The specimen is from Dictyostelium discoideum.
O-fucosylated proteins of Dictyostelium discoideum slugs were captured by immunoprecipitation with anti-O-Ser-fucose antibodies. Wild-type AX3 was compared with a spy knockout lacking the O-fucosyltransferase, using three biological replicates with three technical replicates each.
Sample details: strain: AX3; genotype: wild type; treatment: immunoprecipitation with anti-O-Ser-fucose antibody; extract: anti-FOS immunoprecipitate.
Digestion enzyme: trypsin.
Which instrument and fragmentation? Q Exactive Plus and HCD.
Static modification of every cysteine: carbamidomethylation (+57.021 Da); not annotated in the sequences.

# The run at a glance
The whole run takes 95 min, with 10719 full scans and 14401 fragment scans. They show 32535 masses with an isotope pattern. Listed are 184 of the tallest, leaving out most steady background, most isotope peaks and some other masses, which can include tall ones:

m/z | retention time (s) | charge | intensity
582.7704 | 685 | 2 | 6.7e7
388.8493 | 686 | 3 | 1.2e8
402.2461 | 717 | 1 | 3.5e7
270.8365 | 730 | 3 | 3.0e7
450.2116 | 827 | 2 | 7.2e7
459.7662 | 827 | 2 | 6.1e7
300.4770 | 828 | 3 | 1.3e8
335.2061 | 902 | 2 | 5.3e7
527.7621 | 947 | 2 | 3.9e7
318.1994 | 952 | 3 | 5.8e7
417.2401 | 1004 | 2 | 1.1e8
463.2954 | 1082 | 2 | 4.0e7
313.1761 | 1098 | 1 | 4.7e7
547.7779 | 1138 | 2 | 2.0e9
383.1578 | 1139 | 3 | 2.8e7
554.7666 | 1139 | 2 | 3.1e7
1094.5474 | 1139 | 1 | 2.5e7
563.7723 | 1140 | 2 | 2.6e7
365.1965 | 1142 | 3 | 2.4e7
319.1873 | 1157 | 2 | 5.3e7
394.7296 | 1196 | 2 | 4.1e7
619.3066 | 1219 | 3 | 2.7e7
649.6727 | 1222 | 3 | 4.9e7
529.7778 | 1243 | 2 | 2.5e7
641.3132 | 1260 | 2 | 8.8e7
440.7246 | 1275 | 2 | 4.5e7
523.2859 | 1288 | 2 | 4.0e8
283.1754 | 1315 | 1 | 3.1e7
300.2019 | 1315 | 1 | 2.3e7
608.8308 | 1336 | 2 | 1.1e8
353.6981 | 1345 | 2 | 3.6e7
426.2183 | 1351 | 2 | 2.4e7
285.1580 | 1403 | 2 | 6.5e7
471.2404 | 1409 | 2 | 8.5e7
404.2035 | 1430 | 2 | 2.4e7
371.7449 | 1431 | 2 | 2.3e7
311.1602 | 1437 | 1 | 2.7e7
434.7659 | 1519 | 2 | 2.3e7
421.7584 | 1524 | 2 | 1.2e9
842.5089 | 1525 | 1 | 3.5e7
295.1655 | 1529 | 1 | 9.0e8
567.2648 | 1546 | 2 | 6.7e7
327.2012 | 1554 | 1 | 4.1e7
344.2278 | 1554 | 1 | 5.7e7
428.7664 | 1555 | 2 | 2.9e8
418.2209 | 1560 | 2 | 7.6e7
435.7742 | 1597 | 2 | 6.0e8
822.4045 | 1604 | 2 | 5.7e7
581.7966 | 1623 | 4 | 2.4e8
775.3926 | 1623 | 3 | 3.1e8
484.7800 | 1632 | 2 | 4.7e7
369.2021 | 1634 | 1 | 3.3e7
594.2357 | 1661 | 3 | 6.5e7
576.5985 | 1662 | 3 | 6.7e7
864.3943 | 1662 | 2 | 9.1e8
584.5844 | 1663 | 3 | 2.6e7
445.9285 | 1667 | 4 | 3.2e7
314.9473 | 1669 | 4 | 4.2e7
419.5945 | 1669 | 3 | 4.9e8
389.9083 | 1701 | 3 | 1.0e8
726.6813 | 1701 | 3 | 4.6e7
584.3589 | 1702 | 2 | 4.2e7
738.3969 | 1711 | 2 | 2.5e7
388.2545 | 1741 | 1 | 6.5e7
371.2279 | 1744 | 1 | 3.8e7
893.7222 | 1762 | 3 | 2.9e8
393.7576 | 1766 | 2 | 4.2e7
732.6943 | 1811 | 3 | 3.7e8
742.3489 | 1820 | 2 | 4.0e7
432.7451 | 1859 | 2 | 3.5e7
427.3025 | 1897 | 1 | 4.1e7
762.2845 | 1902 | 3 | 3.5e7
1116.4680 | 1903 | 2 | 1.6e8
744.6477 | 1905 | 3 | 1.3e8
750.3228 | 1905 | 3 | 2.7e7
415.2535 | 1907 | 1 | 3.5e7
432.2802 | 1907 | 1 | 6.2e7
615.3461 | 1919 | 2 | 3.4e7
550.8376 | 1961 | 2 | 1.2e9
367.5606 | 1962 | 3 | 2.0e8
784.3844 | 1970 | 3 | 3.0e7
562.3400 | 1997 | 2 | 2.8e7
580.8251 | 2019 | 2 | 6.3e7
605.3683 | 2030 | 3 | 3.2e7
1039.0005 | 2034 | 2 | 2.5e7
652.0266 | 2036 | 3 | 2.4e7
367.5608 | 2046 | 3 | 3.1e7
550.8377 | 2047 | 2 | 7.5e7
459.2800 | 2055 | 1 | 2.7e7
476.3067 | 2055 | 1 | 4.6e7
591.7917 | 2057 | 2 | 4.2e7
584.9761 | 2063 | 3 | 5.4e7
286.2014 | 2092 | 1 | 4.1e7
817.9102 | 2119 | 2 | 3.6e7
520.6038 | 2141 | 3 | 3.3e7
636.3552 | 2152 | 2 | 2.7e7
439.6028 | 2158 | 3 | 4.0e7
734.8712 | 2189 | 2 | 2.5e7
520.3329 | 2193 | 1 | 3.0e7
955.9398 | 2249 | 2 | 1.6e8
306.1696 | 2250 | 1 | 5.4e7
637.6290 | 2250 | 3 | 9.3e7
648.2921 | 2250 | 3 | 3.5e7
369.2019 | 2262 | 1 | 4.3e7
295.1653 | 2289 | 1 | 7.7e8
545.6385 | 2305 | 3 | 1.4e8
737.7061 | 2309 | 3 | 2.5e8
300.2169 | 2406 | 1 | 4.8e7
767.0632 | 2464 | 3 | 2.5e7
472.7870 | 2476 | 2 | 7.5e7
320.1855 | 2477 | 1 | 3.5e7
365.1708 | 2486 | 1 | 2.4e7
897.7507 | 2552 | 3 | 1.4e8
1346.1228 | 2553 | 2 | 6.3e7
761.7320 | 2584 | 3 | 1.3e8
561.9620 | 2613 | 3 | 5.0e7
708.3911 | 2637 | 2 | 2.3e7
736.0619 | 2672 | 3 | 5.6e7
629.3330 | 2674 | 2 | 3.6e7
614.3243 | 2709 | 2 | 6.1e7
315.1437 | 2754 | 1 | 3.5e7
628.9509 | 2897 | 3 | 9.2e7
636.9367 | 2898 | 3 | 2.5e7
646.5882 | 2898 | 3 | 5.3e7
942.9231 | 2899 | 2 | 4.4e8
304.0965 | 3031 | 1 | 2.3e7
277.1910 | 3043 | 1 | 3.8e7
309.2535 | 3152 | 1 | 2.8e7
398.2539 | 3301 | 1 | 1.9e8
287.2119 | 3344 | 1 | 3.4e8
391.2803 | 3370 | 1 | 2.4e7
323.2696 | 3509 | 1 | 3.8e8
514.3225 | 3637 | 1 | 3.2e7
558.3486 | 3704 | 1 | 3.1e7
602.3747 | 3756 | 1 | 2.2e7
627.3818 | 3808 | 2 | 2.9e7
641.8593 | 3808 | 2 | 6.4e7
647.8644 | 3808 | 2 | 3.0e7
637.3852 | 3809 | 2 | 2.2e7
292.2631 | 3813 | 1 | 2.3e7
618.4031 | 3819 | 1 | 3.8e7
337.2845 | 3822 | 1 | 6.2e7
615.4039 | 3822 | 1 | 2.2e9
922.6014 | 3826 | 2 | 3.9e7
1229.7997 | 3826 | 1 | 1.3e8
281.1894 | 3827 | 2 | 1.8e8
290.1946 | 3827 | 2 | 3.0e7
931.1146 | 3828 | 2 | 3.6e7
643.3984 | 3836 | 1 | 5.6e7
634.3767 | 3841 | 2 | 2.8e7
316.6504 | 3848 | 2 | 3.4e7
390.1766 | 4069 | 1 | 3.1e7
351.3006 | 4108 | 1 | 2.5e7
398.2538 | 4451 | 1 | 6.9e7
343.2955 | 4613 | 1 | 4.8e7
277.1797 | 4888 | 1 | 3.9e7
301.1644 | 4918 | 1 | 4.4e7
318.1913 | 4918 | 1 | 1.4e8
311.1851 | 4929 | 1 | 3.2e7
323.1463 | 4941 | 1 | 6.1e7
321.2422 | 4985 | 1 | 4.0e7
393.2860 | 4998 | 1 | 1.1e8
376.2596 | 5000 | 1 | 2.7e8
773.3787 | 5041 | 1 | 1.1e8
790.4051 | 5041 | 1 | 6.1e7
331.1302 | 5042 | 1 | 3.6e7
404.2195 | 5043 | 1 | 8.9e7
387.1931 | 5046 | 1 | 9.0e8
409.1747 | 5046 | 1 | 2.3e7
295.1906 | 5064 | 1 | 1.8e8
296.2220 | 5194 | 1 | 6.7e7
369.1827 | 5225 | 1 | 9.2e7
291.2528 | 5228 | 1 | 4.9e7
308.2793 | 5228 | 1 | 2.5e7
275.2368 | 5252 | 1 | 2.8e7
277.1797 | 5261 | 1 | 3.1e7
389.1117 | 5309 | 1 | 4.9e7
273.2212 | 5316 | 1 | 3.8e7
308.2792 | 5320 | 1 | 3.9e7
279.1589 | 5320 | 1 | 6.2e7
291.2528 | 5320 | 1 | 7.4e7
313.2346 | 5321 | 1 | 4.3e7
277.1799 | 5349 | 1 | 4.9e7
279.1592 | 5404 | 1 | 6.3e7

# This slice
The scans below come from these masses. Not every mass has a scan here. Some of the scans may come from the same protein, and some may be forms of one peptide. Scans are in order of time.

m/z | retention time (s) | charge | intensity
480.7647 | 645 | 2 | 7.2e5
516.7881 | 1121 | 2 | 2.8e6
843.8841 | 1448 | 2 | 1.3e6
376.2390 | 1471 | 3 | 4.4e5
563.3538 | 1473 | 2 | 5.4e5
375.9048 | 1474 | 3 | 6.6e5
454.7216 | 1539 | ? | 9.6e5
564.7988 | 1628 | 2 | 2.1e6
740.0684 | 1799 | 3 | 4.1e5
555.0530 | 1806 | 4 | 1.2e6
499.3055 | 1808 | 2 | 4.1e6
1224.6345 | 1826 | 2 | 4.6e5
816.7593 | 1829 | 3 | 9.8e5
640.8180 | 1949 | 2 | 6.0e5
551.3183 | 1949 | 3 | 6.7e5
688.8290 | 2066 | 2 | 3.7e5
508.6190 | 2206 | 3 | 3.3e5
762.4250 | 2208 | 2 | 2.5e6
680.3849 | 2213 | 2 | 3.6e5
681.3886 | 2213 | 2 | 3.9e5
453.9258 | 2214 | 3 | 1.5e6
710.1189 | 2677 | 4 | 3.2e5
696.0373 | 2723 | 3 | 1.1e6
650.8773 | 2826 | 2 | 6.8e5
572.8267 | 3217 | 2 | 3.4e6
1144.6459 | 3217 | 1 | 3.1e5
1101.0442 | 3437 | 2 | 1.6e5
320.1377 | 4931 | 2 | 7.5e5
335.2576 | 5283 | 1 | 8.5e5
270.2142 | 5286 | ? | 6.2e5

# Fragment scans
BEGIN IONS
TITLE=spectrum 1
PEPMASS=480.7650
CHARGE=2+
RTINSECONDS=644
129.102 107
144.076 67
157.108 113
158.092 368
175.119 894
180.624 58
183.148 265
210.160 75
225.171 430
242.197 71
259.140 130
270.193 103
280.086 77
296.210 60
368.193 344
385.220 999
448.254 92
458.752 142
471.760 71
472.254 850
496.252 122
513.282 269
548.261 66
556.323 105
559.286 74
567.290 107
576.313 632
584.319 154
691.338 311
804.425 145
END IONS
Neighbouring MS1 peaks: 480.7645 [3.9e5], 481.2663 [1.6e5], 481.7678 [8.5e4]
Peak annotations: 157.108 y1-H2O, 158.092 y1-NH3, 175.119 y1, 242.197 a2, 259.140 y2-NH3, 270.193 b2, 368.193 b3-NH3, 385.220 b3, 448.254 y4, 471.760 p-H2O^2, 472.254 p-NH3^2, 496.252 b4-NH3, 513.282 b4, 556.323 a5, 559.286 y5-NH3, 567.290 b5-NH3, 576.313 y5, 584.319 b5, 691.338 y6, 804.425 y7
Best match: RLDQATTR
How sure: 99%
Source protein: Adenylyl cyclase-associated protein (cap, P54654)

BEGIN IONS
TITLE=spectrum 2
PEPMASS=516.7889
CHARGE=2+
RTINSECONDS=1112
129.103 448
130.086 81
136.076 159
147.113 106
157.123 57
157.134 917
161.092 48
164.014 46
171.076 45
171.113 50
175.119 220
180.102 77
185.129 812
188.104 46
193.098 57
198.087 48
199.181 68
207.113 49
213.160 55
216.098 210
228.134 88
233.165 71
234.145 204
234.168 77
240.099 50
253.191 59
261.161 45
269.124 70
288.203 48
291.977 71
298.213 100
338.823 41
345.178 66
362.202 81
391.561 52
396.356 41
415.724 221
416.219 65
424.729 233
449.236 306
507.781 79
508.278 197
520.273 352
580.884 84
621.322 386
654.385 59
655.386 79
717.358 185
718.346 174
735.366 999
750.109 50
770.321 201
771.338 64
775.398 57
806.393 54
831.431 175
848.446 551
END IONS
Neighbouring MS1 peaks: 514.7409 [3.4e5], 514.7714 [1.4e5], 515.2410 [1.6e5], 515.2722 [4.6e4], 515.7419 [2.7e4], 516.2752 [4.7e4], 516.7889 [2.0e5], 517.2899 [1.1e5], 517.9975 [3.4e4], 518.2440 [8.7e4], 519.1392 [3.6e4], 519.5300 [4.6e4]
Peak annotations: 129.103 y1-H2O, 130.086 y1-NH3, 147.113 y1, 157.134 a2, 185.129 b2, 188.104 int(NT-CO), 198.087 int(NT-H2O), 216.098 int(NT), 228.134 int(IN), 234.145 y2, 298.213 b3, 345.178 y3-NH3, 362.202 y3, 415.724 y8-H2O^2, 416.219 y8-NH3^2, 424.729 y8^2, 449.236 y4, 507.781 p-H2O^2, 508.278 p-NH3^2, 520.273 y5, 621.322 y6, 717.358 y7-H2O, 718.346 y7-NH3, 735.366 y7, 831.431 y8-NH3, 848.446 y8
Best match: ALINTASQSK
How sure: 99%
Source protein: Adenylyl cyclase-associated protein (cap, P54654)

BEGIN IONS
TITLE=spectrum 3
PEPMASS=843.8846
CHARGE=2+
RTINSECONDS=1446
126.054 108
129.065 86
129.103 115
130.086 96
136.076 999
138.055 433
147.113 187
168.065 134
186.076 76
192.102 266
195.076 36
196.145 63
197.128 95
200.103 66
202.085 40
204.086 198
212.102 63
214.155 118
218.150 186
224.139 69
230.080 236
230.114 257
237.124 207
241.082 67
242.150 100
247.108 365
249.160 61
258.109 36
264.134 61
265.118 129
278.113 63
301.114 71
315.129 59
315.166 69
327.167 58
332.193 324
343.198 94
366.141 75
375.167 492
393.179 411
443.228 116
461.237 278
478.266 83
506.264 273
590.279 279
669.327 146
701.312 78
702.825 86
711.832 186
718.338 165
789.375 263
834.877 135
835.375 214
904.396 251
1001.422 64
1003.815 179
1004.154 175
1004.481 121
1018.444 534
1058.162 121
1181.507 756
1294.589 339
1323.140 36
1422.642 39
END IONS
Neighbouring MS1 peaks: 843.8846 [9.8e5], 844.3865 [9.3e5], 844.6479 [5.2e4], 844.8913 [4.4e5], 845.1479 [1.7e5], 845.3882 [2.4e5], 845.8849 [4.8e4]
Peak annotations: 129.103 y1-H2O, 130.086 y1-NH3, 136.076 imm Y, 147.113 y1, 200.103 int(AQ), 212.102 int(TQ-H2O), 214.155 int(QL-CO), 218.150 y2, 230.080 int(ND), 230.114 int(TQ), 237.124 a2, 242.150 int(QL), 247.108 b2-H2O, 258.109 int(QE), 265.118 b2, 278.113 int(YN), 301.114 int(NDA), 315.129 int(DAQ), 315.166 y3-NH3, 332.193 y3, 343.198 int(TQL), 375.167 b3-H2O, 393.179 b3, 443.228 y4-H2O, 461.237 y4, 478.266 a4, 506.264 b4, 590.279 y5, 669.327 b5, 701.312 y6-NH3, 702.825 y12-H2O^2, 711.832 y12^2, 718.338 y6, 789.375 y7, 834.877 p-H2O^2, 835.375 p-NH3^2, 904.396 y8, 1001.422 y9-NH3, 1018.444 y9, 1181.507 y10, 1294.589 y11, 1422.642 y12
Best match: YTQLYNDAQEENAK
How sure: 99%
Source protein: ATP synthase F(1) complex subunit delta, mitochondrial (atp5f1d, Q55F42)

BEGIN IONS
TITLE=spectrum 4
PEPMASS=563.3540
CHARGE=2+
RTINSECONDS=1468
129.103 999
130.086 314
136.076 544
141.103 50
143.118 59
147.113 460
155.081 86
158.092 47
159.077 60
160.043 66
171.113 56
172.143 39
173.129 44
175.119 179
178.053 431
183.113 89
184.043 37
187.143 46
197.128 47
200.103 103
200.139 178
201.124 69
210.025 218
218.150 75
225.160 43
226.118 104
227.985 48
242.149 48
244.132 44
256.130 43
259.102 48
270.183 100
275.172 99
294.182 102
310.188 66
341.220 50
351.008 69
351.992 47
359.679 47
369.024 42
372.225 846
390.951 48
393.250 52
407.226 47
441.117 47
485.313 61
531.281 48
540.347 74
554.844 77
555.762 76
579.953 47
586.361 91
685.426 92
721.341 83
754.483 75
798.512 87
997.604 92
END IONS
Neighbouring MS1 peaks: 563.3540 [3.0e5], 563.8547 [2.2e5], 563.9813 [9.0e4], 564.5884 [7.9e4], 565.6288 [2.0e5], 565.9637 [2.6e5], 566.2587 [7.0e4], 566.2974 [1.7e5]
Peak annotations: 129.103 y1-H2O, 130.086 y1-NH3, 147.113 y1, 172.143 a2, 183.113 b2-NH3, 200.139 b2, 201.124 y2-NH3, 218.150 y2, 226.118 int(PGA), 275.172 y3, 310.188 b3-H2O, 341.220 int(QLV), 372.225 y4, 485.313 y5, 540.347 b5, 554.844 p-NH3^2, 586.361 y6, 685.426 y7, 754.483 b7, 798.512 y8, 997.604 y10
Best match: KAQLVTLPGAK
How sure: 99%
Source protein: ATP synthase F(1) complex subunit delta, mitochondrial (atp5f1d, Q55F42)

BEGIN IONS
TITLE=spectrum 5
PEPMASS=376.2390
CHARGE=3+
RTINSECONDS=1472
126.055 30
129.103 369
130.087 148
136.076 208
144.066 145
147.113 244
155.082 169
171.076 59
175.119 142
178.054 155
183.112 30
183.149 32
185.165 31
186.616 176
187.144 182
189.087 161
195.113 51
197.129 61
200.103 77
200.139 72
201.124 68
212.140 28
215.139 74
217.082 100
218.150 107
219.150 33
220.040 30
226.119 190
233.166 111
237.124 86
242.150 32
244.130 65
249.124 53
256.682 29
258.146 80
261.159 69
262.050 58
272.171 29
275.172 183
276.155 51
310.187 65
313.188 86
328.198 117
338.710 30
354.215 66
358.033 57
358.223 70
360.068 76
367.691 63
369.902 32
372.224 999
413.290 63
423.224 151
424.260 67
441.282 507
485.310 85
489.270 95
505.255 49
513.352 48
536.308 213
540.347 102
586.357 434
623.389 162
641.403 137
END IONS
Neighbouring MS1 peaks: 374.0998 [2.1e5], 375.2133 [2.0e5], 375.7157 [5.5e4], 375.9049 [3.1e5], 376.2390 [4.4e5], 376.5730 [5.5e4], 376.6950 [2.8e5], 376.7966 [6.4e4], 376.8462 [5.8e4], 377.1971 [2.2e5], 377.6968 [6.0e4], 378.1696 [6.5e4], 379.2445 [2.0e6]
Peak annotations: 129.103 y1-H2O, 130.087 y1-NH3, 147.113 y1, 155.082 int(PG), 183.112 b2-NH3, 186.616 y4^2, 187.144 int(TL-CO), 197.129 int(TL-H2O), 200.103 int(AQ), 200.139 b2, 201.124 y2-NH3, 212.140 b4-H2O^2, 215.139 int(TL), 218.150 y2, 226.119 int(PGA), 242.150 int(QL), 258.146 y3-NH3, 275.172 y3, 310.187 b3-H2O, 313.188 int(AQL), 328.198 b3, 354.215 y4-H2O, 369.902 p-H2O^3, 372.224 y4, 413.290 a4, 424.260 b4-NH3, 441.282 b4, 485.310 y5, 540.347 b5, 586.357 y6, 623.389 b6-H2O, 641.403 b6
Best match: KAQLVTLPGAK selected as M+1
How sure: 99%
Source protein: ATP synthase F(1) complex subunit delta, mitochondrial (atp5f1d, Q55F42)

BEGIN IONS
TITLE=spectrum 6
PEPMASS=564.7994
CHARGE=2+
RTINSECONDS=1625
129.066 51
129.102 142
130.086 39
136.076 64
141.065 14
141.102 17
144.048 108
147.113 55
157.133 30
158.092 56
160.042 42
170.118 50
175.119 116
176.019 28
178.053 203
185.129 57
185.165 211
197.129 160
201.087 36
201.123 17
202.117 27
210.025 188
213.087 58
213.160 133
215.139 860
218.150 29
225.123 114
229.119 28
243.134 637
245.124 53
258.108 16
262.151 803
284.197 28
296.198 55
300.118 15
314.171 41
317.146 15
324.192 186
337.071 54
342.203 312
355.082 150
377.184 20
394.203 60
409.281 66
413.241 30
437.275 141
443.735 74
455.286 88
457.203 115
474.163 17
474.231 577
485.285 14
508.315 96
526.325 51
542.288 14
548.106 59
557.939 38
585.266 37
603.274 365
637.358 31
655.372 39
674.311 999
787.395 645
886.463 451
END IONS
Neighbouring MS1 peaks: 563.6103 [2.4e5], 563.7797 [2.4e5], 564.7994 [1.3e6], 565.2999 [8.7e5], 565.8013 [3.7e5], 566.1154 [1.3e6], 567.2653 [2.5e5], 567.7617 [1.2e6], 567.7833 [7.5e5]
Peak annotations: 157.133 int(IA-CO), 158.092 y1-NH3, 175.119 y1, 185.129 int(IA), 185.165 int(IV-CO), 201.087 int(AE), 213.087 int(PD), 213.160 int(IV), 215.139 a2, 225.123 b2-H2O, 243.134 b2, 245.124 y2-NH3, 262.151 y2, 284.197 int(VIA), 300.118 int(PDS), 314.171 int(IAE), 324.192 b3-H2O, 342.203 b3, 394.203 y7^2, 413.241 int(VIAE), 437.275 b4-H2O, 443.735 y8^2, 455.286 b4, 457.203 y4-NH3, 474.231 y4, 508.315 b5-H2O, 526.325 b5, 585.266 y5-H2O, 603.274 y5, 637.358 b6-H2O, 655.372 b6, 674.311 y6, 787.395 y7, 886.463 y8
Best match: EIVIAEPDSR
How sure: 99%
Source protein: Adenylyl cyclase-associated protein (cap, P54654)

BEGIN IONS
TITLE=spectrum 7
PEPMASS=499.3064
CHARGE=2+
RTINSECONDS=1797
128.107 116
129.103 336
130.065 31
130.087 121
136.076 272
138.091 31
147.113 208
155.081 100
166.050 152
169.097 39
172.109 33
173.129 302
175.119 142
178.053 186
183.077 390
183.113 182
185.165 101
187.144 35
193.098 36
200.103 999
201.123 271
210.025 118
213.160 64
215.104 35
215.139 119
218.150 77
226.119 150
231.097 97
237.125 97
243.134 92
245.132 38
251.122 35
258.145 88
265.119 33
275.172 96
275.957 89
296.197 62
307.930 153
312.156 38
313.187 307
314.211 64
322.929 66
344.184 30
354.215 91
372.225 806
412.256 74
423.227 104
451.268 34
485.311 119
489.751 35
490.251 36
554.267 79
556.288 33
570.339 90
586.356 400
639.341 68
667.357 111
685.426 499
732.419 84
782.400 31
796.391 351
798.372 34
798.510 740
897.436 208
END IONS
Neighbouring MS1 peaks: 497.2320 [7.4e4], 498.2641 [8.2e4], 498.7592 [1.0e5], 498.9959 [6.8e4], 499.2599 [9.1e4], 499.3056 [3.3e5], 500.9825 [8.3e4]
Relative to scan 4, the neutral mass is about 128.10 Da lighter. Recurring here: that scan's y1, y2, y3, y4, y5, y6, y7 and y8. Shifted by that mass: scan 4's b5 to 412.256 (b4 here).
Peak annotations: 129.103 y1-H2O, 130.087 y1-NH3, 147.113 y1, 155.081 int(PG), 172.109 a2, 183.077 b2-NH3, 185.165 int(LV-CO), 187.144 int(TL-CO), 200.103 b2, 201.123 y2-NH3, 213.160 int(LV), 215.139 int(TL), 218.150 y2, 226.119 int(PGA), 258.145 y3-NH3, 275.172 y3, 313.187 b3, 354.215 y4-H2O, 372.225 y4, 412.256 b4, 485.311 y5, 586.356 y6, 685.426 y7, 798.510 y8
Best match: AQLVTLPGAK
How sure: 99%
Source protein: ATP synthase F(1) complex subunit delta, mitochondrial (atp5f1d, Q55F42)

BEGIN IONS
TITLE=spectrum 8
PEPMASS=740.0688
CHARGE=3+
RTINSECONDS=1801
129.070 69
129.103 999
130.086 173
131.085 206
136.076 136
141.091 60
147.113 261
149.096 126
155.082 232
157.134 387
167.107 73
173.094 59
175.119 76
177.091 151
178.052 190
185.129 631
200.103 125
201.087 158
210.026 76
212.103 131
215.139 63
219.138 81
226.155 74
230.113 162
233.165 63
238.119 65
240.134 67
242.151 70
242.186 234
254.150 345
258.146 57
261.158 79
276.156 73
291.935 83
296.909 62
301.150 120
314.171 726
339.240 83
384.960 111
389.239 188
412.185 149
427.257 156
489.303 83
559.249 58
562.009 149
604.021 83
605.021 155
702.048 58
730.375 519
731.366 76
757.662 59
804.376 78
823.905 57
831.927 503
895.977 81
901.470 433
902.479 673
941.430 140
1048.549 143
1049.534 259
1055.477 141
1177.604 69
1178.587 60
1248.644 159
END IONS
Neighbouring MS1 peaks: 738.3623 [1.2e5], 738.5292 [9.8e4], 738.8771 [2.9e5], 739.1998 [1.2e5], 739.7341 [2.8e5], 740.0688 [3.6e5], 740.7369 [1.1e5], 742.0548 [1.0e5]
Peak annotations: 129.103 y1-H2O, 130.086 y1-NH3, 147.113 y1, 157.134 a2, 185.129 b2, 254.150 int(PGV), 258.146 y2-H2O, 276.156 y2, 314.171 b3, 339.240 int(LKP), 389.239 y3, 427.257 b4, 804.376 y7, 831.927 y15^2, 895.977 y16^2, 941.430 y8, 1055.477 y9
Best match: IAELKPGVIQINHENGDLEK selected as M+1
How sure: 99%
Source protein: ATP synthase F(1) complex subunit delta, mitochondrial (atp5f1d, Q55F42)

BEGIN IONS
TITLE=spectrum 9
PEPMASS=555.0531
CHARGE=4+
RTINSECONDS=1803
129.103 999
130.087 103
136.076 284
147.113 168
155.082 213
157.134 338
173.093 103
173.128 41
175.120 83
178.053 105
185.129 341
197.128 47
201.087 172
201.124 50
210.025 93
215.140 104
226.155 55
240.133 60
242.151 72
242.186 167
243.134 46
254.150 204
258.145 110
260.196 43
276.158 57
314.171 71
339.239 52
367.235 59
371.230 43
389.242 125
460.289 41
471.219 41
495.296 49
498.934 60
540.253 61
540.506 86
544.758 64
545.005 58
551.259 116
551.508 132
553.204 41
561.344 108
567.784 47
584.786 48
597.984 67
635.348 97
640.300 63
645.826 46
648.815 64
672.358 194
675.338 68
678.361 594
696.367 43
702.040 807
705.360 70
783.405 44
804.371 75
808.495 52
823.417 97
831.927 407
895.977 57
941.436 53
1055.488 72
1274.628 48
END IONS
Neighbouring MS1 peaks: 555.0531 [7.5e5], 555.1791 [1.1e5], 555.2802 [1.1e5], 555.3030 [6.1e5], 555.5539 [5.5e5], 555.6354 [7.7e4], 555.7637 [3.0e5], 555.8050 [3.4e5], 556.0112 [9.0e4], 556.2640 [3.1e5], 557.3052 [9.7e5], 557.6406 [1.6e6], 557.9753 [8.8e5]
Peak annotations: 129.103 y1-H2O, 130.087 y1-NH3, 147.113 y1, 155.082 int(PG), 157.134 a2, 173.093 int(AE-CO), 185.129 b2, 201.087 int(AE), 215.140 int(EL-CO), 226.155 int(KP), 242.151 int(IQ), 242.186 int(LK), 243.134 int(EL), 254.150 int(PGV), 258.145 y2-H2O, 276.158 y2, 314.171 b3, 339.239 int(LKP), 367.235 int(PGVI), 371.230 y3-H2O, 389.242 y3, 471.219 y8^2, 495.296 int(PGVIQ), 584.786 y10^2, 635.348 y17^3, 640.300 y11-NH3^2, 648.815 y11^2, 675.338 y6, 678.361 y18^3, 702.040 y19^3, 705.360 y12^2, 783.405 y14^2, 804.371 y7, 808.495 b8, 823.417 y15-NH3^2, 831.927 y15^2, 895.977 y16^2, 941.436 y8, 1055.488 y9
Best match: IAELKPGVIQINHENGDLEK
How sure: 99%
Source protein: ATP synthase F(1) complex subunit delta, mitochondrial (atp5f1d, Q55F42)

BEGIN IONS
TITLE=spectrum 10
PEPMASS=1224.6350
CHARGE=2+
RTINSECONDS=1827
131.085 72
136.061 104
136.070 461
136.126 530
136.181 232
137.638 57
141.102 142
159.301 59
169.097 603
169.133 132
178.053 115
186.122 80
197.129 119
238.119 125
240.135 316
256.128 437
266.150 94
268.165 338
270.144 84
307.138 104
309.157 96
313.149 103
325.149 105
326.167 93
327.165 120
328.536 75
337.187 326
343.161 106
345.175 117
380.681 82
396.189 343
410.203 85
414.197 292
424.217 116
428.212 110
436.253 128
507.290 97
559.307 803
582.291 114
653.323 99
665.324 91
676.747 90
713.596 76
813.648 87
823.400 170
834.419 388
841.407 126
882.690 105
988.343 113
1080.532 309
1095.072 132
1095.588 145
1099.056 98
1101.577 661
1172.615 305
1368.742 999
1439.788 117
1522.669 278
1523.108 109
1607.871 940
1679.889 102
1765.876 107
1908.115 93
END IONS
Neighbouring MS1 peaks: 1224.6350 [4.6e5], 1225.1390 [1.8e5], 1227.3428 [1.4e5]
Peak annotations: 141.102 int(PA-CO), 169.097 int(PA), 169.133 int(PV-CO), 197.129 int(PV), 238.119 int(PAS-H2O), 240.135 int(APA), 256.128 int(PAS), 266.150 int(PAP), 268.165 int(APV), 270.144 int(ATP), 327.165 int(APAS), 337.187 int(PAPA), 343.161 int(PASS), 345.175 y3-H2O, 410.203 b5-H2O, 414.197 int(PASSA), 424.217 int(PAPAS), 428.212 b5, 436.253 int(PAAPV), 507.290 int(PAAPVA), 559.307 y5, 665.324 b8-H2O, 823.400 b10-H2O, 834.419 y8, 841.407 b10, 1080.532 b13, 1095.072 y24^2, 1101.577 y11, 1172.615 y12, 1368.742 y14, 1439.788 y15, 1607.871 y17
Best match: SATPAPASSAPAAPVAPAVSSTPVESK
How sure: 90%
Source protein: Adenylyl cyclase-associated protein (cap, P54654)

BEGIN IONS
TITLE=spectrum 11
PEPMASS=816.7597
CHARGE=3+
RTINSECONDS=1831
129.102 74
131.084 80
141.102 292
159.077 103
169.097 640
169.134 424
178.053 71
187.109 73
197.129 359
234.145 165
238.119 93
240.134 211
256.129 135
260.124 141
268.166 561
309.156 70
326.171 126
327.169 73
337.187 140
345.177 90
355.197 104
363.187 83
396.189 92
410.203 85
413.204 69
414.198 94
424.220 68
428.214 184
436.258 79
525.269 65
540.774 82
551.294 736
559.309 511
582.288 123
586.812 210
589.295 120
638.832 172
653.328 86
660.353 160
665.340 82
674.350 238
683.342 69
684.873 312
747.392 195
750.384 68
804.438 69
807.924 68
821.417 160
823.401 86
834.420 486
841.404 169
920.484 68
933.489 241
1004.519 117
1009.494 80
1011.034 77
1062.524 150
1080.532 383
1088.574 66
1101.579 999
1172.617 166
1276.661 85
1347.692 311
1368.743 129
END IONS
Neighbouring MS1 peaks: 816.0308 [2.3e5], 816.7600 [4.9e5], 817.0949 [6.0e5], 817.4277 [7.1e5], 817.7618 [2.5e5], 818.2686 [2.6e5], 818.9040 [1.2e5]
The same neutral mass as scan 10, at another charge and at about the same time. Recurring here: scan 10's b5, b10, b13, y5, y8, y11, y12 and y14.
Peak annotations: 129.102 y1-H2O, 141.102 int(PA-CO), 159.077 b2, 169.097 int(PA), 169.134 int(PV-CO), 187.109 int(VS), 197.129 int(PV), 234.145 y2, 238.119 int(PAS-H2O), 240.134 int(APA), 256.129 int(PAS), 260.124 b3, 268.166 int(APV), 326.171 int(PVE), 327.169 int(APAS), 337.187 int(PAPA), 345.177 y3-H2O, 355.197 int(PAVS), 363.187 y3, 410.203 b5-H2O, 413.204 int(PVES), 414.198 int(PASSA), 424.220 int(PAPAS), 428.214 b5, 436.258 int(PAAPV), 525.269 b6, 551.294 y11^2, 559.309 y5, 586.812 y12^2, 660.353 y6, 683.342 b8, 684.873 y14^2, 747.392 y7, 804.438 y17^2, 823.401 b10-H2O, 834.420 y8, 841.404 b10, 933.489 y9, 1004.519 y10, 1009.494 b12, 1011.034 y22^2, 1062.524 b13-H2O, 1080.532 b13, 1101.579 y11, 1172.617 y12, 1276.661 b15, 1347.692 b16, 1368.743 y14
Best match: SATPAPASSAPAAPVAPAVSSTPVESK
How sure: 99%
Source protein: Adenylyl cyclase-associated protein (cap, P54654)

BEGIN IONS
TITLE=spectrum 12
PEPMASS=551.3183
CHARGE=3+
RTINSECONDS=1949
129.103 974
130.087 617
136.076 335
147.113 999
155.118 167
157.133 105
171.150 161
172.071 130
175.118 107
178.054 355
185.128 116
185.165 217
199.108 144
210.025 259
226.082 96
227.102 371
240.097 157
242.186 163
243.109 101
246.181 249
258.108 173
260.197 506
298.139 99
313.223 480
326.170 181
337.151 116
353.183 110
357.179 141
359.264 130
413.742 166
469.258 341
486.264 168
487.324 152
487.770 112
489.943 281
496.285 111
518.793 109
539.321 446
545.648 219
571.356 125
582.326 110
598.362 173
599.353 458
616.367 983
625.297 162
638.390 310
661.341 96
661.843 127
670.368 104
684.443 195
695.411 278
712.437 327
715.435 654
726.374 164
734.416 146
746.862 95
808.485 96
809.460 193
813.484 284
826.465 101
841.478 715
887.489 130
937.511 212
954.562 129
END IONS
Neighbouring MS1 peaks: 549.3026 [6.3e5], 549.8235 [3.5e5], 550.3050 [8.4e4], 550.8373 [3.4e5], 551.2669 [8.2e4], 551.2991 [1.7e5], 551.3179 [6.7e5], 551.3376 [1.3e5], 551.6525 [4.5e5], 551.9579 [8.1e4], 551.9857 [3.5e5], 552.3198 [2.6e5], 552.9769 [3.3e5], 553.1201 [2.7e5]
Peak annotations: 129.103 y1-H2O, 130.087 y1-NH3, 147.113 y1, 157.133 int(LA-CO), 172.071 int(GN), 185.128 int(LA), 199.108 int(PE-CO), 227.102 int(PE), 240.097 int(EQ-H2O), 242.186 b2, 243.109 int(NQ), 246.181 y2, 258.108 int(EQ), 298.139 int(APE), 313.223 b3, 326.170 int(PEV), 357.179 int(QVE), 359.264 y3, 469.258 b9^2, 487.324 y4, 518.793 b10^2, 539.321 b5, 545.648 p-NH3^3, 598.362 y5-H2O, 616.367 y5, 625.297 int(PEVGNQ), 638.390 b6, 670.368 y12^2, 695.411 b7, 715.435 y6, 826.465 y7-NH3, 937.511 b9
Best match: KLAPEVGNQVEQLVK
How sure: 99%
Source protein: Adenylyl cyclase-associated protein (cap, P54654)
Likely also present: RDTLLLELK [z=2] - 260.197 y2, 486.264 b4, 599.353 b5, 712.437 b6, 841.478 b7, 954.562 b8

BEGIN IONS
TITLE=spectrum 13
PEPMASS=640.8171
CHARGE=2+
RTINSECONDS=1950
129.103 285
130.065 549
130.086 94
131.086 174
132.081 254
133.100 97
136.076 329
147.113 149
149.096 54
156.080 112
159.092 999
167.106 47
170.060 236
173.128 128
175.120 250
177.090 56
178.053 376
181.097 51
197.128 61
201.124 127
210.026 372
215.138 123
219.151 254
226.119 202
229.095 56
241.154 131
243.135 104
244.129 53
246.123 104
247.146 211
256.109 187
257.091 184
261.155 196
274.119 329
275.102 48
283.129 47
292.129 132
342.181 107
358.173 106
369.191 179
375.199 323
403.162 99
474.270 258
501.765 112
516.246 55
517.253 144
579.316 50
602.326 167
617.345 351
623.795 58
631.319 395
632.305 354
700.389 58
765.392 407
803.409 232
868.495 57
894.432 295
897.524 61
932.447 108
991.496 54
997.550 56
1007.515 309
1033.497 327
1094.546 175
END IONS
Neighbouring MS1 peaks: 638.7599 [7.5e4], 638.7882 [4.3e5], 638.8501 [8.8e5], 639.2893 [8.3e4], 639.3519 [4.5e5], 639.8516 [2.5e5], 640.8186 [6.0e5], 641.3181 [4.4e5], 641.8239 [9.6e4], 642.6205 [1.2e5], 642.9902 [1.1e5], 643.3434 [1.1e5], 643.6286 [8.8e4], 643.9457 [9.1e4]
Peak annotations: 129.103 y1-H2O, 130.086 y1-NH3, 136.076 imm Y, 147.113 y1, 159.092 imm W, 173.128 int(SI-CO), 201.124 int(SI), 215.138 int(IE-CO), 229.095 int(NN), 243.135 int(IE), 244.129 y2-NH3, 246.123 a2, 256.109 b2-H2O, 261.155 y2, 274.119 b2, 292.129 int(YQ), 358.173 y3-NH3, 369.191 b3-H2O, 375.199 y3, 474.270 y4, 516.246 b4, 602.326 y5, 632.305 p-NH3^2, 765.392 y6, 894.432 y7, 1007.515 y8, 1094.546 y9
Best match: WSIEYQVNNK
How sure: 99%
Source protein: Adenylyl cyclase-associated protein (cap, P54654)

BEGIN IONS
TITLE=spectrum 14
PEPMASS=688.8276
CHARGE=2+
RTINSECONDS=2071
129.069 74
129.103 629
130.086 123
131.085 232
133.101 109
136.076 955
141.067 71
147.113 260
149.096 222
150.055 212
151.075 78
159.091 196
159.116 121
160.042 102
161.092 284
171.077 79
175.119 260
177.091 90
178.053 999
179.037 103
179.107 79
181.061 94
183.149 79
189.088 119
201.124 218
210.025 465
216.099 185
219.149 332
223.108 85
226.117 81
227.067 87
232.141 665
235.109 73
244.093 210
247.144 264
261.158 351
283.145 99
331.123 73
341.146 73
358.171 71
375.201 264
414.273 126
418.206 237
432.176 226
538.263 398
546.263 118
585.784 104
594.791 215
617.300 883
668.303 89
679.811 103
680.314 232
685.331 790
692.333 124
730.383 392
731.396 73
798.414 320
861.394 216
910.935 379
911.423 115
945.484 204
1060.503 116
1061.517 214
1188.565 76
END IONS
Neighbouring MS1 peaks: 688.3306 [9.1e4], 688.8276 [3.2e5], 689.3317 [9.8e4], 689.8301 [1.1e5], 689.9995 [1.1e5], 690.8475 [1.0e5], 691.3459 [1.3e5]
Peak annotations: 129.103 y1-H2O, 130.086 y1-NH3, 136.076 imm Y, 147.113 y1, 161.092 a2, 171.077 b2-H2O, 189.088 b2, 261.158 y2, 331.123 int(SQD), 358.171 y3-NH3, 375.201 y3, 432.176 b4, 538.263 y4, 585.784 y9-H2O^2, 594.791 y9^2, 668.303 y5-NH3, 679.811 p-H2O^2, 680.314 p-NH3^2, 685.331 y5, 692.333 b6, 798.414 y6, 945.484 y7, 1060.503 y8, 1188.565 y9
Best match: TSQDFIFYNNK
How sure: 99%
Source protein: cAMP-binding protein 1 (capA-1, P19198)

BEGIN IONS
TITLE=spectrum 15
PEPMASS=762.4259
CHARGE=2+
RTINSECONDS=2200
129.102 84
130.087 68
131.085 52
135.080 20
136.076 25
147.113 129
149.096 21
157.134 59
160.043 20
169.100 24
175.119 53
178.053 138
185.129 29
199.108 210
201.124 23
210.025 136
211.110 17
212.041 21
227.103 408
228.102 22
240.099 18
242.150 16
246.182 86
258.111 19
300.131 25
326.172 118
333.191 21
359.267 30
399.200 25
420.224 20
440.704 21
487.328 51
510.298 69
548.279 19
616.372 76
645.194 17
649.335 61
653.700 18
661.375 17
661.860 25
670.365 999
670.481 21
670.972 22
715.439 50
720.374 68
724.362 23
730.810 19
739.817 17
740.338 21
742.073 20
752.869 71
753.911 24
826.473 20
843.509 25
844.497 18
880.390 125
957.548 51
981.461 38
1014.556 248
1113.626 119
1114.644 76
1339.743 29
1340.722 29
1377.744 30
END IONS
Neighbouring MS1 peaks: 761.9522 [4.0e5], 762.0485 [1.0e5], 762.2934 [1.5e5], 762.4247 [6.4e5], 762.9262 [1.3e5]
Against scan 12, this peptide measures about 128.10 Da lighter. Shared peaks include scan 12's y1, y2, y3, y4, y5, y6 and y12^2. Moved by the same mass: scan 12's b3 to 185.129 (b2 here), b6 to 510.298 (b5 here).
Peak annotations: 129.102 y1-H2O, 130.087 y1-NH3, 147.113 y1, 157.134 a2, 169.100 int(AP), 185.129 b2, 199.108 int(PE-CO), 227.103 int(PE), 240.099 int(EQ-H2O), 242.150 int(QL), 246.182 y2, 258.111 int(EQ), 300.131 int(GNQ), 326.172 int(PEV), 359.267 y3, 399.200 int(VGNQ), 487.328 y4, 510.298 b5, 616.372 y5, 661.375 y12-H2O^2, 661.860 y12-NH3^2, 670.365 y12^2, 715.439 y6, 753.911 p-NH3^2, 826.473 y7-NH3, 843.509 y7, 957.548 y8, 1014.556 y9, 1113.626 y10, 1339.743 y12, 1377.744 b13
Best match: LAPEVGNQVEQLVK
How sure: 99%
Source protein: Adenylyl cyclase-associated protein (cap, P54654)

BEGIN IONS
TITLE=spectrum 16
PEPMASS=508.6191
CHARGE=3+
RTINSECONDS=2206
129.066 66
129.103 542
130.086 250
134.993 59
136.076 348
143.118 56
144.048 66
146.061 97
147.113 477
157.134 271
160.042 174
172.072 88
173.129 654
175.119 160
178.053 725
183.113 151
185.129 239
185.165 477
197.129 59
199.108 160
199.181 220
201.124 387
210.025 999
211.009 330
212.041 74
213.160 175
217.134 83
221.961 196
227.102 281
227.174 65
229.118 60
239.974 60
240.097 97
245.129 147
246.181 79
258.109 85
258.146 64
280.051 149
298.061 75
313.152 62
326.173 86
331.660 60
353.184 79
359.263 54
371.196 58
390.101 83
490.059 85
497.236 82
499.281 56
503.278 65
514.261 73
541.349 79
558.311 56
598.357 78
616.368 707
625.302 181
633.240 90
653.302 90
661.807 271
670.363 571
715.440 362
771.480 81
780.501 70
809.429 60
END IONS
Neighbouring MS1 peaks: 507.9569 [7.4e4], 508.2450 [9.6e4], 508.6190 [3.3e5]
Same neutral mass as scan 15, in a different charge state and at about the same time. The peaks in common include scan 15's b2, y1, y2, y3, y5, y6 and y12^2.
Peak annotations: 129.103 y1-H2O, 130.086 y1-NH3, 147.113 y1, 157.134 a2, 185.129 b2, 246.181 y2, 326.173 int(PEV), 353.184 int(EQL-H2O), 359.263 y3, 371.196 int(EQL), 497.236 int(PEVGN), 598.357 y5-H2O, 616.368 y5, 670.363 y12^2, 715.440 y6
Best match: LAPEVGNQVEQLVK
How sure: 90%
Source protein: Adenylyl cyclase-associated protein (cap, P54654)

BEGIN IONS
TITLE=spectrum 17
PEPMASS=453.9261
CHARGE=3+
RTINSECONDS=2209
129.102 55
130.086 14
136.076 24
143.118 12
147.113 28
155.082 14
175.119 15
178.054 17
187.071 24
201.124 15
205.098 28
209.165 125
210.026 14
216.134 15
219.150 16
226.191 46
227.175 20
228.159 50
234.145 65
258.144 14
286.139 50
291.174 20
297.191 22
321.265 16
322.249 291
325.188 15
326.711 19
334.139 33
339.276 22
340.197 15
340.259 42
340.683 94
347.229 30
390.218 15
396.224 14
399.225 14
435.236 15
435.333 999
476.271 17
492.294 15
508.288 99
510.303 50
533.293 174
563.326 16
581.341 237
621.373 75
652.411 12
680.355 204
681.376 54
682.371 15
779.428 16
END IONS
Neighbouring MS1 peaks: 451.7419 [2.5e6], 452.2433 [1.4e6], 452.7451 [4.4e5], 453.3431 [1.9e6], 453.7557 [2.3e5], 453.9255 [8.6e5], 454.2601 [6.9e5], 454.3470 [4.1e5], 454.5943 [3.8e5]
Peak annotations: 129.102 y1-H2O, 130.086 y1-NH3, 147.113 y1, 216.134 y2-H2O, 234.145 y2, 258.144 y5-H2O^2, 291.174 b7^2, 325.188 int(GPGL), 334.139 int(FGE), 340.197 b4, 340.683 y6^2, 347.229 y3, 390.218 y7^2, 396.224 int(PGLGA), 476.271 y4, 492.294 b6-H2O, 510.303 b6, 533.293 y5, 563.326 b7-H2O, 581.341 b7, 680.355 y6, 779.428 y7
Best match: KGPGLGAVFGELSK
How sure: 99%
Source protein: Adenylyl cyclase-associated protein (cap, P54654)

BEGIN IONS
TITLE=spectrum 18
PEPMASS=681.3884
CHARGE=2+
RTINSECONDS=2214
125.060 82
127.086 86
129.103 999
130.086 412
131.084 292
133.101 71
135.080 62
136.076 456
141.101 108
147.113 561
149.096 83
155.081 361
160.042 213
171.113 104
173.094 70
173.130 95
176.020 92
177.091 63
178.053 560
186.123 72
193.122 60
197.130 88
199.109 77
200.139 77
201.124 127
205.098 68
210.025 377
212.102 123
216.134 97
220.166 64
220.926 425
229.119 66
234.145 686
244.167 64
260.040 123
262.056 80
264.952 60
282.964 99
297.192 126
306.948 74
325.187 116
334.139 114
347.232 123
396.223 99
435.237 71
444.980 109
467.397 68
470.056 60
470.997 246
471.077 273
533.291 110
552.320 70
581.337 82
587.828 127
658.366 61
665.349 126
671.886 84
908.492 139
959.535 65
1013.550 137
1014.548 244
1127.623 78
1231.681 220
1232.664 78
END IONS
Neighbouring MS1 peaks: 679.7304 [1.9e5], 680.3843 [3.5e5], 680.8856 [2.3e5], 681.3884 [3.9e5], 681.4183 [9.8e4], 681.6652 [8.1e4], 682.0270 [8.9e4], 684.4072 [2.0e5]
Peak annotations: 129.103 y1-H2O, 130.086 y1-NH3, 147.113 y1, 186.123 b2, 212.102 int(GPG), 216.134 y2-H2O, 234.145 y2, 325.187 int(GPGL), 334.139 int(FGE), 347.232 y3, 396.223 int(PGLGA), 533.291 y5, 581.337 b7, 587.828 y12^2, 1013.550 b11, 1014.548 b11 iso1, 1231.681 y13
Best match: KGPGLGAVFGELSK selected as M+2
How sure: 99%
Source protein: Adenylyl cyclase-associated protein (cap, P54654)

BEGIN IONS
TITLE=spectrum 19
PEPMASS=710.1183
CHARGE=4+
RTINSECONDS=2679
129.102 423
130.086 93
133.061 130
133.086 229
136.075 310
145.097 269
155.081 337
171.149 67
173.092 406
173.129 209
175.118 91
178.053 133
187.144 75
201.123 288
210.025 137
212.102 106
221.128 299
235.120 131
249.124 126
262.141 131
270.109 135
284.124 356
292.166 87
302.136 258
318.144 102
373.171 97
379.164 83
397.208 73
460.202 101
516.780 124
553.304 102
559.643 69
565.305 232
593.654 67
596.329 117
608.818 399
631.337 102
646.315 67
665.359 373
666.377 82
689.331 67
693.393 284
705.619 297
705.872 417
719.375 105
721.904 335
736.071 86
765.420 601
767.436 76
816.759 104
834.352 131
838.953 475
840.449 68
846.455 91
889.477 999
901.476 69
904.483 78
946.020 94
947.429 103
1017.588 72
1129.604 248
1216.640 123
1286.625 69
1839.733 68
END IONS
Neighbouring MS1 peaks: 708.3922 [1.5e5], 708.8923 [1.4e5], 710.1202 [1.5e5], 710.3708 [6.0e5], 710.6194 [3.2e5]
Peak annotations: 129.102 y1-H2O, 130.086 y1-NH3, 136.075 imm Y, 145.097 a2, 155.081 b2-H2O, 173.092 b2, 173.129 int(SL-CO), 201.123 int(SL), 221.128 int(TF-CO), 235.120 int(PH), 249.124 int(TF), 262.141 y2, 284.124 b3-H2O, 292.166 int(YK), 302.136 b3, 373.171 b4, 460.202 b5, 516.780 y8^2, 553.304 y4, 559.643 y14^3, 565.305 y9^2, 608.818 y10^2, 665.359 y11^2, 666.377 y5, 705.619 p-H2O^4, 705.872 p-NH3^4, 721.904 y12^2, 736.071 y19^3, 765.420 y13^2, 767.436 y6, 834.352 b9, 838.953 y14^2, 889.477 y15^2, 946.020 y16^2, 947.429 b10, 1129.604 y9, 1216.640 y10
Best match: ATEASATSDLLTFSLLSPHQTIYKDK
How sure: 99%
Source protein: ATP synthase F(1) complex subunit delta, mitochondrial (atp5f1d, Q55F42)

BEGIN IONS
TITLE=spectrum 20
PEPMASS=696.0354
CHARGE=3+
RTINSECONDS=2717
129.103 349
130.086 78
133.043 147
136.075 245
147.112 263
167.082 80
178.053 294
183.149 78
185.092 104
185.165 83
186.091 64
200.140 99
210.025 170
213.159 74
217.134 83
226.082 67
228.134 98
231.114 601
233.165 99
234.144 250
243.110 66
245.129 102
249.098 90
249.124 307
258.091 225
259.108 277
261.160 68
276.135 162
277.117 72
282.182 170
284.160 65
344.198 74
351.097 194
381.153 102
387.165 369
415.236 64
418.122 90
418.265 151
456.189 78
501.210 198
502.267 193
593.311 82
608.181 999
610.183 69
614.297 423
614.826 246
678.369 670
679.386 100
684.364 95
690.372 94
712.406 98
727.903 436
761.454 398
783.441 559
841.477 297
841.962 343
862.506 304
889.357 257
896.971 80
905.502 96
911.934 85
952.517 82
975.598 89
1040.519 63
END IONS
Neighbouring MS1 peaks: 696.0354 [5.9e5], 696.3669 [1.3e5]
Peak annotations: 129.103 y1-H2O, 130.086 y1-NH3, 147.112 y1, 234.144 y2, 249.124 a2, 259.108 b2-H2O, 277.117 b2, 344.198 int(PFV), 381.153 int(DQH), 387.165 b3-H2O, 415.236 int(PFVA), 418.265 y4, 501.210 b4-H2O, 614.297 b5-H2O, 678.369 y12^2, 727.903 y13^2, 761.454 y7, 862.506 y8, 905.502 y16^2
Best match: EFQNLVDQHITPFVALSK
How sure: 99%
Source protein: Adenylyl cyclase-associated protein (cap, P54654)

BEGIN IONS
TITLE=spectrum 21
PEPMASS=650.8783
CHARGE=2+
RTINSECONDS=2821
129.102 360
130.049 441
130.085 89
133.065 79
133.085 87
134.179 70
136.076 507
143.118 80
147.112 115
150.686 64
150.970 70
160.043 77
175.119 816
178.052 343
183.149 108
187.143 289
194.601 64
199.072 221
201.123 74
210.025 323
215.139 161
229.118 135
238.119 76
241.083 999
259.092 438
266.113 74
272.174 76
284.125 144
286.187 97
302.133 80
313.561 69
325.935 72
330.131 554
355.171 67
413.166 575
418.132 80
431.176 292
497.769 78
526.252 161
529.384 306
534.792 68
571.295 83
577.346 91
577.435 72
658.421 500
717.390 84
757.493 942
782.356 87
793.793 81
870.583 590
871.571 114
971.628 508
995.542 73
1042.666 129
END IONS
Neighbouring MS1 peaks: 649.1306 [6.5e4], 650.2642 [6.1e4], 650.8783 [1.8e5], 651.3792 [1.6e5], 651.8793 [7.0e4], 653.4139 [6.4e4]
Peak annotations: 130.049 b1, 175.119 y1, 187.143 int(TI-CO), 201.123 int(VE-CO), 215.139 int(TI), 229.118 int(VE), 241.083 b2-H2O, 259.092 b2, 286.187 y2-NH3, 302.133 a3, 330.131 b3, 413.166 b4-H2O, 431.176 b4, 526.252 b5-H2O, 529.384 y4, 577.346 y10-H2O^2, 658.421 y5, 757.493 y6, 870.583 y7, 971.628 y8, 1042.666 y9
Best match: (ac)-SEATIVELLKR
How sure: 99%
Source protein: Adenylyl cyclase-associated protein (cap, P54654)

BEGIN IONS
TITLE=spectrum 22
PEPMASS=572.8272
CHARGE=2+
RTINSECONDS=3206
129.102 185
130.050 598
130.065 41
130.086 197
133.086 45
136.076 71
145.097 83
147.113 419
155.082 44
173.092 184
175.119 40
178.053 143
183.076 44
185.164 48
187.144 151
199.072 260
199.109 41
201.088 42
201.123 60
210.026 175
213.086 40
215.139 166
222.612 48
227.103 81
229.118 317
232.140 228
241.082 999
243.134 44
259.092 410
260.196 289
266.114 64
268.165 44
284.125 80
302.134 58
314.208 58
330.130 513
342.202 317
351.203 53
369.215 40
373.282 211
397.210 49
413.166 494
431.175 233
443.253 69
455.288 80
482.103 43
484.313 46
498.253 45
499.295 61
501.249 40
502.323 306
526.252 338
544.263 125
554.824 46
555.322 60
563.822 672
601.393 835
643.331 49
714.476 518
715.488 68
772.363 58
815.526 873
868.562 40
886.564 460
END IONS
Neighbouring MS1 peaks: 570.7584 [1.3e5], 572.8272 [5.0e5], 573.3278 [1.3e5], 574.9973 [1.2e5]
Relative to scan 21, this peptide measures about 156.10 Da lighter. The peaks in common include scan 21's b1, b2, b3 and b4. Shifted by that mass: that scan's y4 to 373.282 (y3 here), y5 to 502.323 (y4 here), y6 to 601.393 (y5 here), y7 to 714.476 (y6 here), y8 to 815.526 (y7 here).
Peak annotations: 129.102 y1-H2O, 130.050 b1, 130.086 y1-NH3, 145.097 int(AT-CO), 147.113 y1, 155.082 int(AT-H2O), 173.092 int(AT), 183.076 int(EA-H2O), 187.144 int(TI-CO), 201.088 int(EA), 201.123 int(VE-CO), 215.139 int(TI), 229.118 int(VE), 241.082 b2-H2O, 243.134 int(EL), 259.092 b2, 260.196 y2, 302.134 a3, 314.208 int(TIV), 330.130 b3, 342.202 int(IVE), 373.282 y3, 413.166 b4-H2O, 431.175 b4, 443.253 int(TIVE), 455.288 int(IVEL), 484.313 y4-H2O, 499.295 y9-H2O^2, 502.323 y4, 526.252 b5-H2O, 544.263 b5, 563.822 p-H2O^2, 601.393 y5, 643.331 b6, 714.476 y6, 772.363 b7, 815.526 y7, 886.564 y8
Best match: (ac)-SEATIVELLK
How sure: 99%
Source protein: Adenylyl cyclase-associated protein (cap, P54654)

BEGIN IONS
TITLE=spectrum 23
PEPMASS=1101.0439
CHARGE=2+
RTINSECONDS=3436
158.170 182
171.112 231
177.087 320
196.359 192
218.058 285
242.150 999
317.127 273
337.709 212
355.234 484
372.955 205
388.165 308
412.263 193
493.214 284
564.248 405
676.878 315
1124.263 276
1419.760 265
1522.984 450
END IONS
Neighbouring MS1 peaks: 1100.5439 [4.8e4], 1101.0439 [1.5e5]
Peak annotations: 171.112 b2, 177.087 y2, 218.058 int(CG), 242.150 b3, 317.127 int(CGV), 355.234 b4, 388.165 int(QQM), 493.214 y5, 564.248 y6
Best match: AVALIGLETYQQMAFACGVSA selected as M+1
How sure: 90%
Source protein: ATP synthase F(1) complex subunit delta, mitochondrial (atp5f1d, Q55F42)

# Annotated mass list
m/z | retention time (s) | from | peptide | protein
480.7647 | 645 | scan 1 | RLDQATTR | cap
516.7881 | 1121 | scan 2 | ALINTASQSK | cap
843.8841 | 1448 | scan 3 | YTQLYNDAQEENAK | atp5f1d
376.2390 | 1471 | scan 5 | KAQLVTLPGAK selected as M+1 | atp5f1d
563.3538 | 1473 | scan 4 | KAQLVTLPGAK | atp5f1d
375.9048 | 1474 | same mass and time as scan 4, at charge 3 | KAQLVTLPGAK | atp5f1d
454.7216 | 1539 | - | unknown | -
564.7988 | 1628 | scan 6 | EIVIAEPDSR | cap
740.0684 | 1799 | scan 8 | IAELKPGVIQINHENGDLEK selected as M+1 | atp5f1d
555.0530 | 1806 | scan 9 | IAELKPGVIQINHENGDLEK | atp5f1d
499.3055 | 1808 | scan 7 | AQLVTLPGAK | atp5f1d
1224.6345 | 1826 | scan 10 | SATPAPASSAPAAPVAPAVSSTPVESK | cap
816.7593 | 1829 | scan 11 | SATPAPASSAPAAPVAPAVSSTPVESK | cap
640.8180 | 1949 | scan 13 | WSIEYQVNNK | cap
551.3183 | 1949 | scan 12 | KLAPEVGNQVEQLVK | cap
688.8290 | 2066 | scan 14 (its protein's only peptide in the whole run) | TSQDFIFYNNK | capA-1 (rests on one peptide)
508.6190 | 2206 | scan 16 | LAPEVGNQVEQLVK | cap
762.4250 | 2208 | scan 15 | LAPEVGNQVEQLVK | cap
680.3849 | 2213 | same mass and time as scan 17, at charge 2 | KGPGLGAVFGELSK | cap
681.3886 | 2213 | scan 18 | KGPGLGAVFGELSK selected as M+2 | cap
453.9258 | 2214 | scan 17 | KGPGLGAVFGELSK | cap
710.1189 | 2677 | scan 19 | ATEASATSDLLTFSLLSPHQTIYKDK | atp5f1d
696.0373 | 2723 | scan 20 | EFQNLVDQHITPFVALSK | cap
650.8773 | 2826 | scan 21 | (ac)-SEATIVELLKR | cap
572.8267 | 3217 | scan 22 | (ac)-SEATIVELLK | cap
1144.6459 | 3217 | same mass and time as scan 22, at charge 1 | (ac)-SEATIVELLK | cap
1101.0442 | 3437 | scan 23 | AVALIGLETYQQMAFACGVSA selected as M+1 | atp5f1d
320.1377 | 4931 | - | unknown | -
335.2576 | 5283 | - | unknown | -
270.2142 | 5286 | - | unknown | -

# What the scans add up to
- Scans 1, 2, 6, 10, 11, 12, 13, 15, 16, 17, 18, 20, 21 and 22: 11 peptides of Adenylyl cyclase-associated protein (cap, P54654). These scans cover residues 2-19, 54-86, 93-102, 224-264 and 317-336 of its 464 residues.
- Scans 3, 4, 5, 7, 8, 9, 19 and 23: 6 peptides of ATP synthase F(1) complex subunit delta, mitochondrial (atp5f1d, Q55F42). These scans cover residues 27-63, 76-95 and 136-170 of its 170 residues.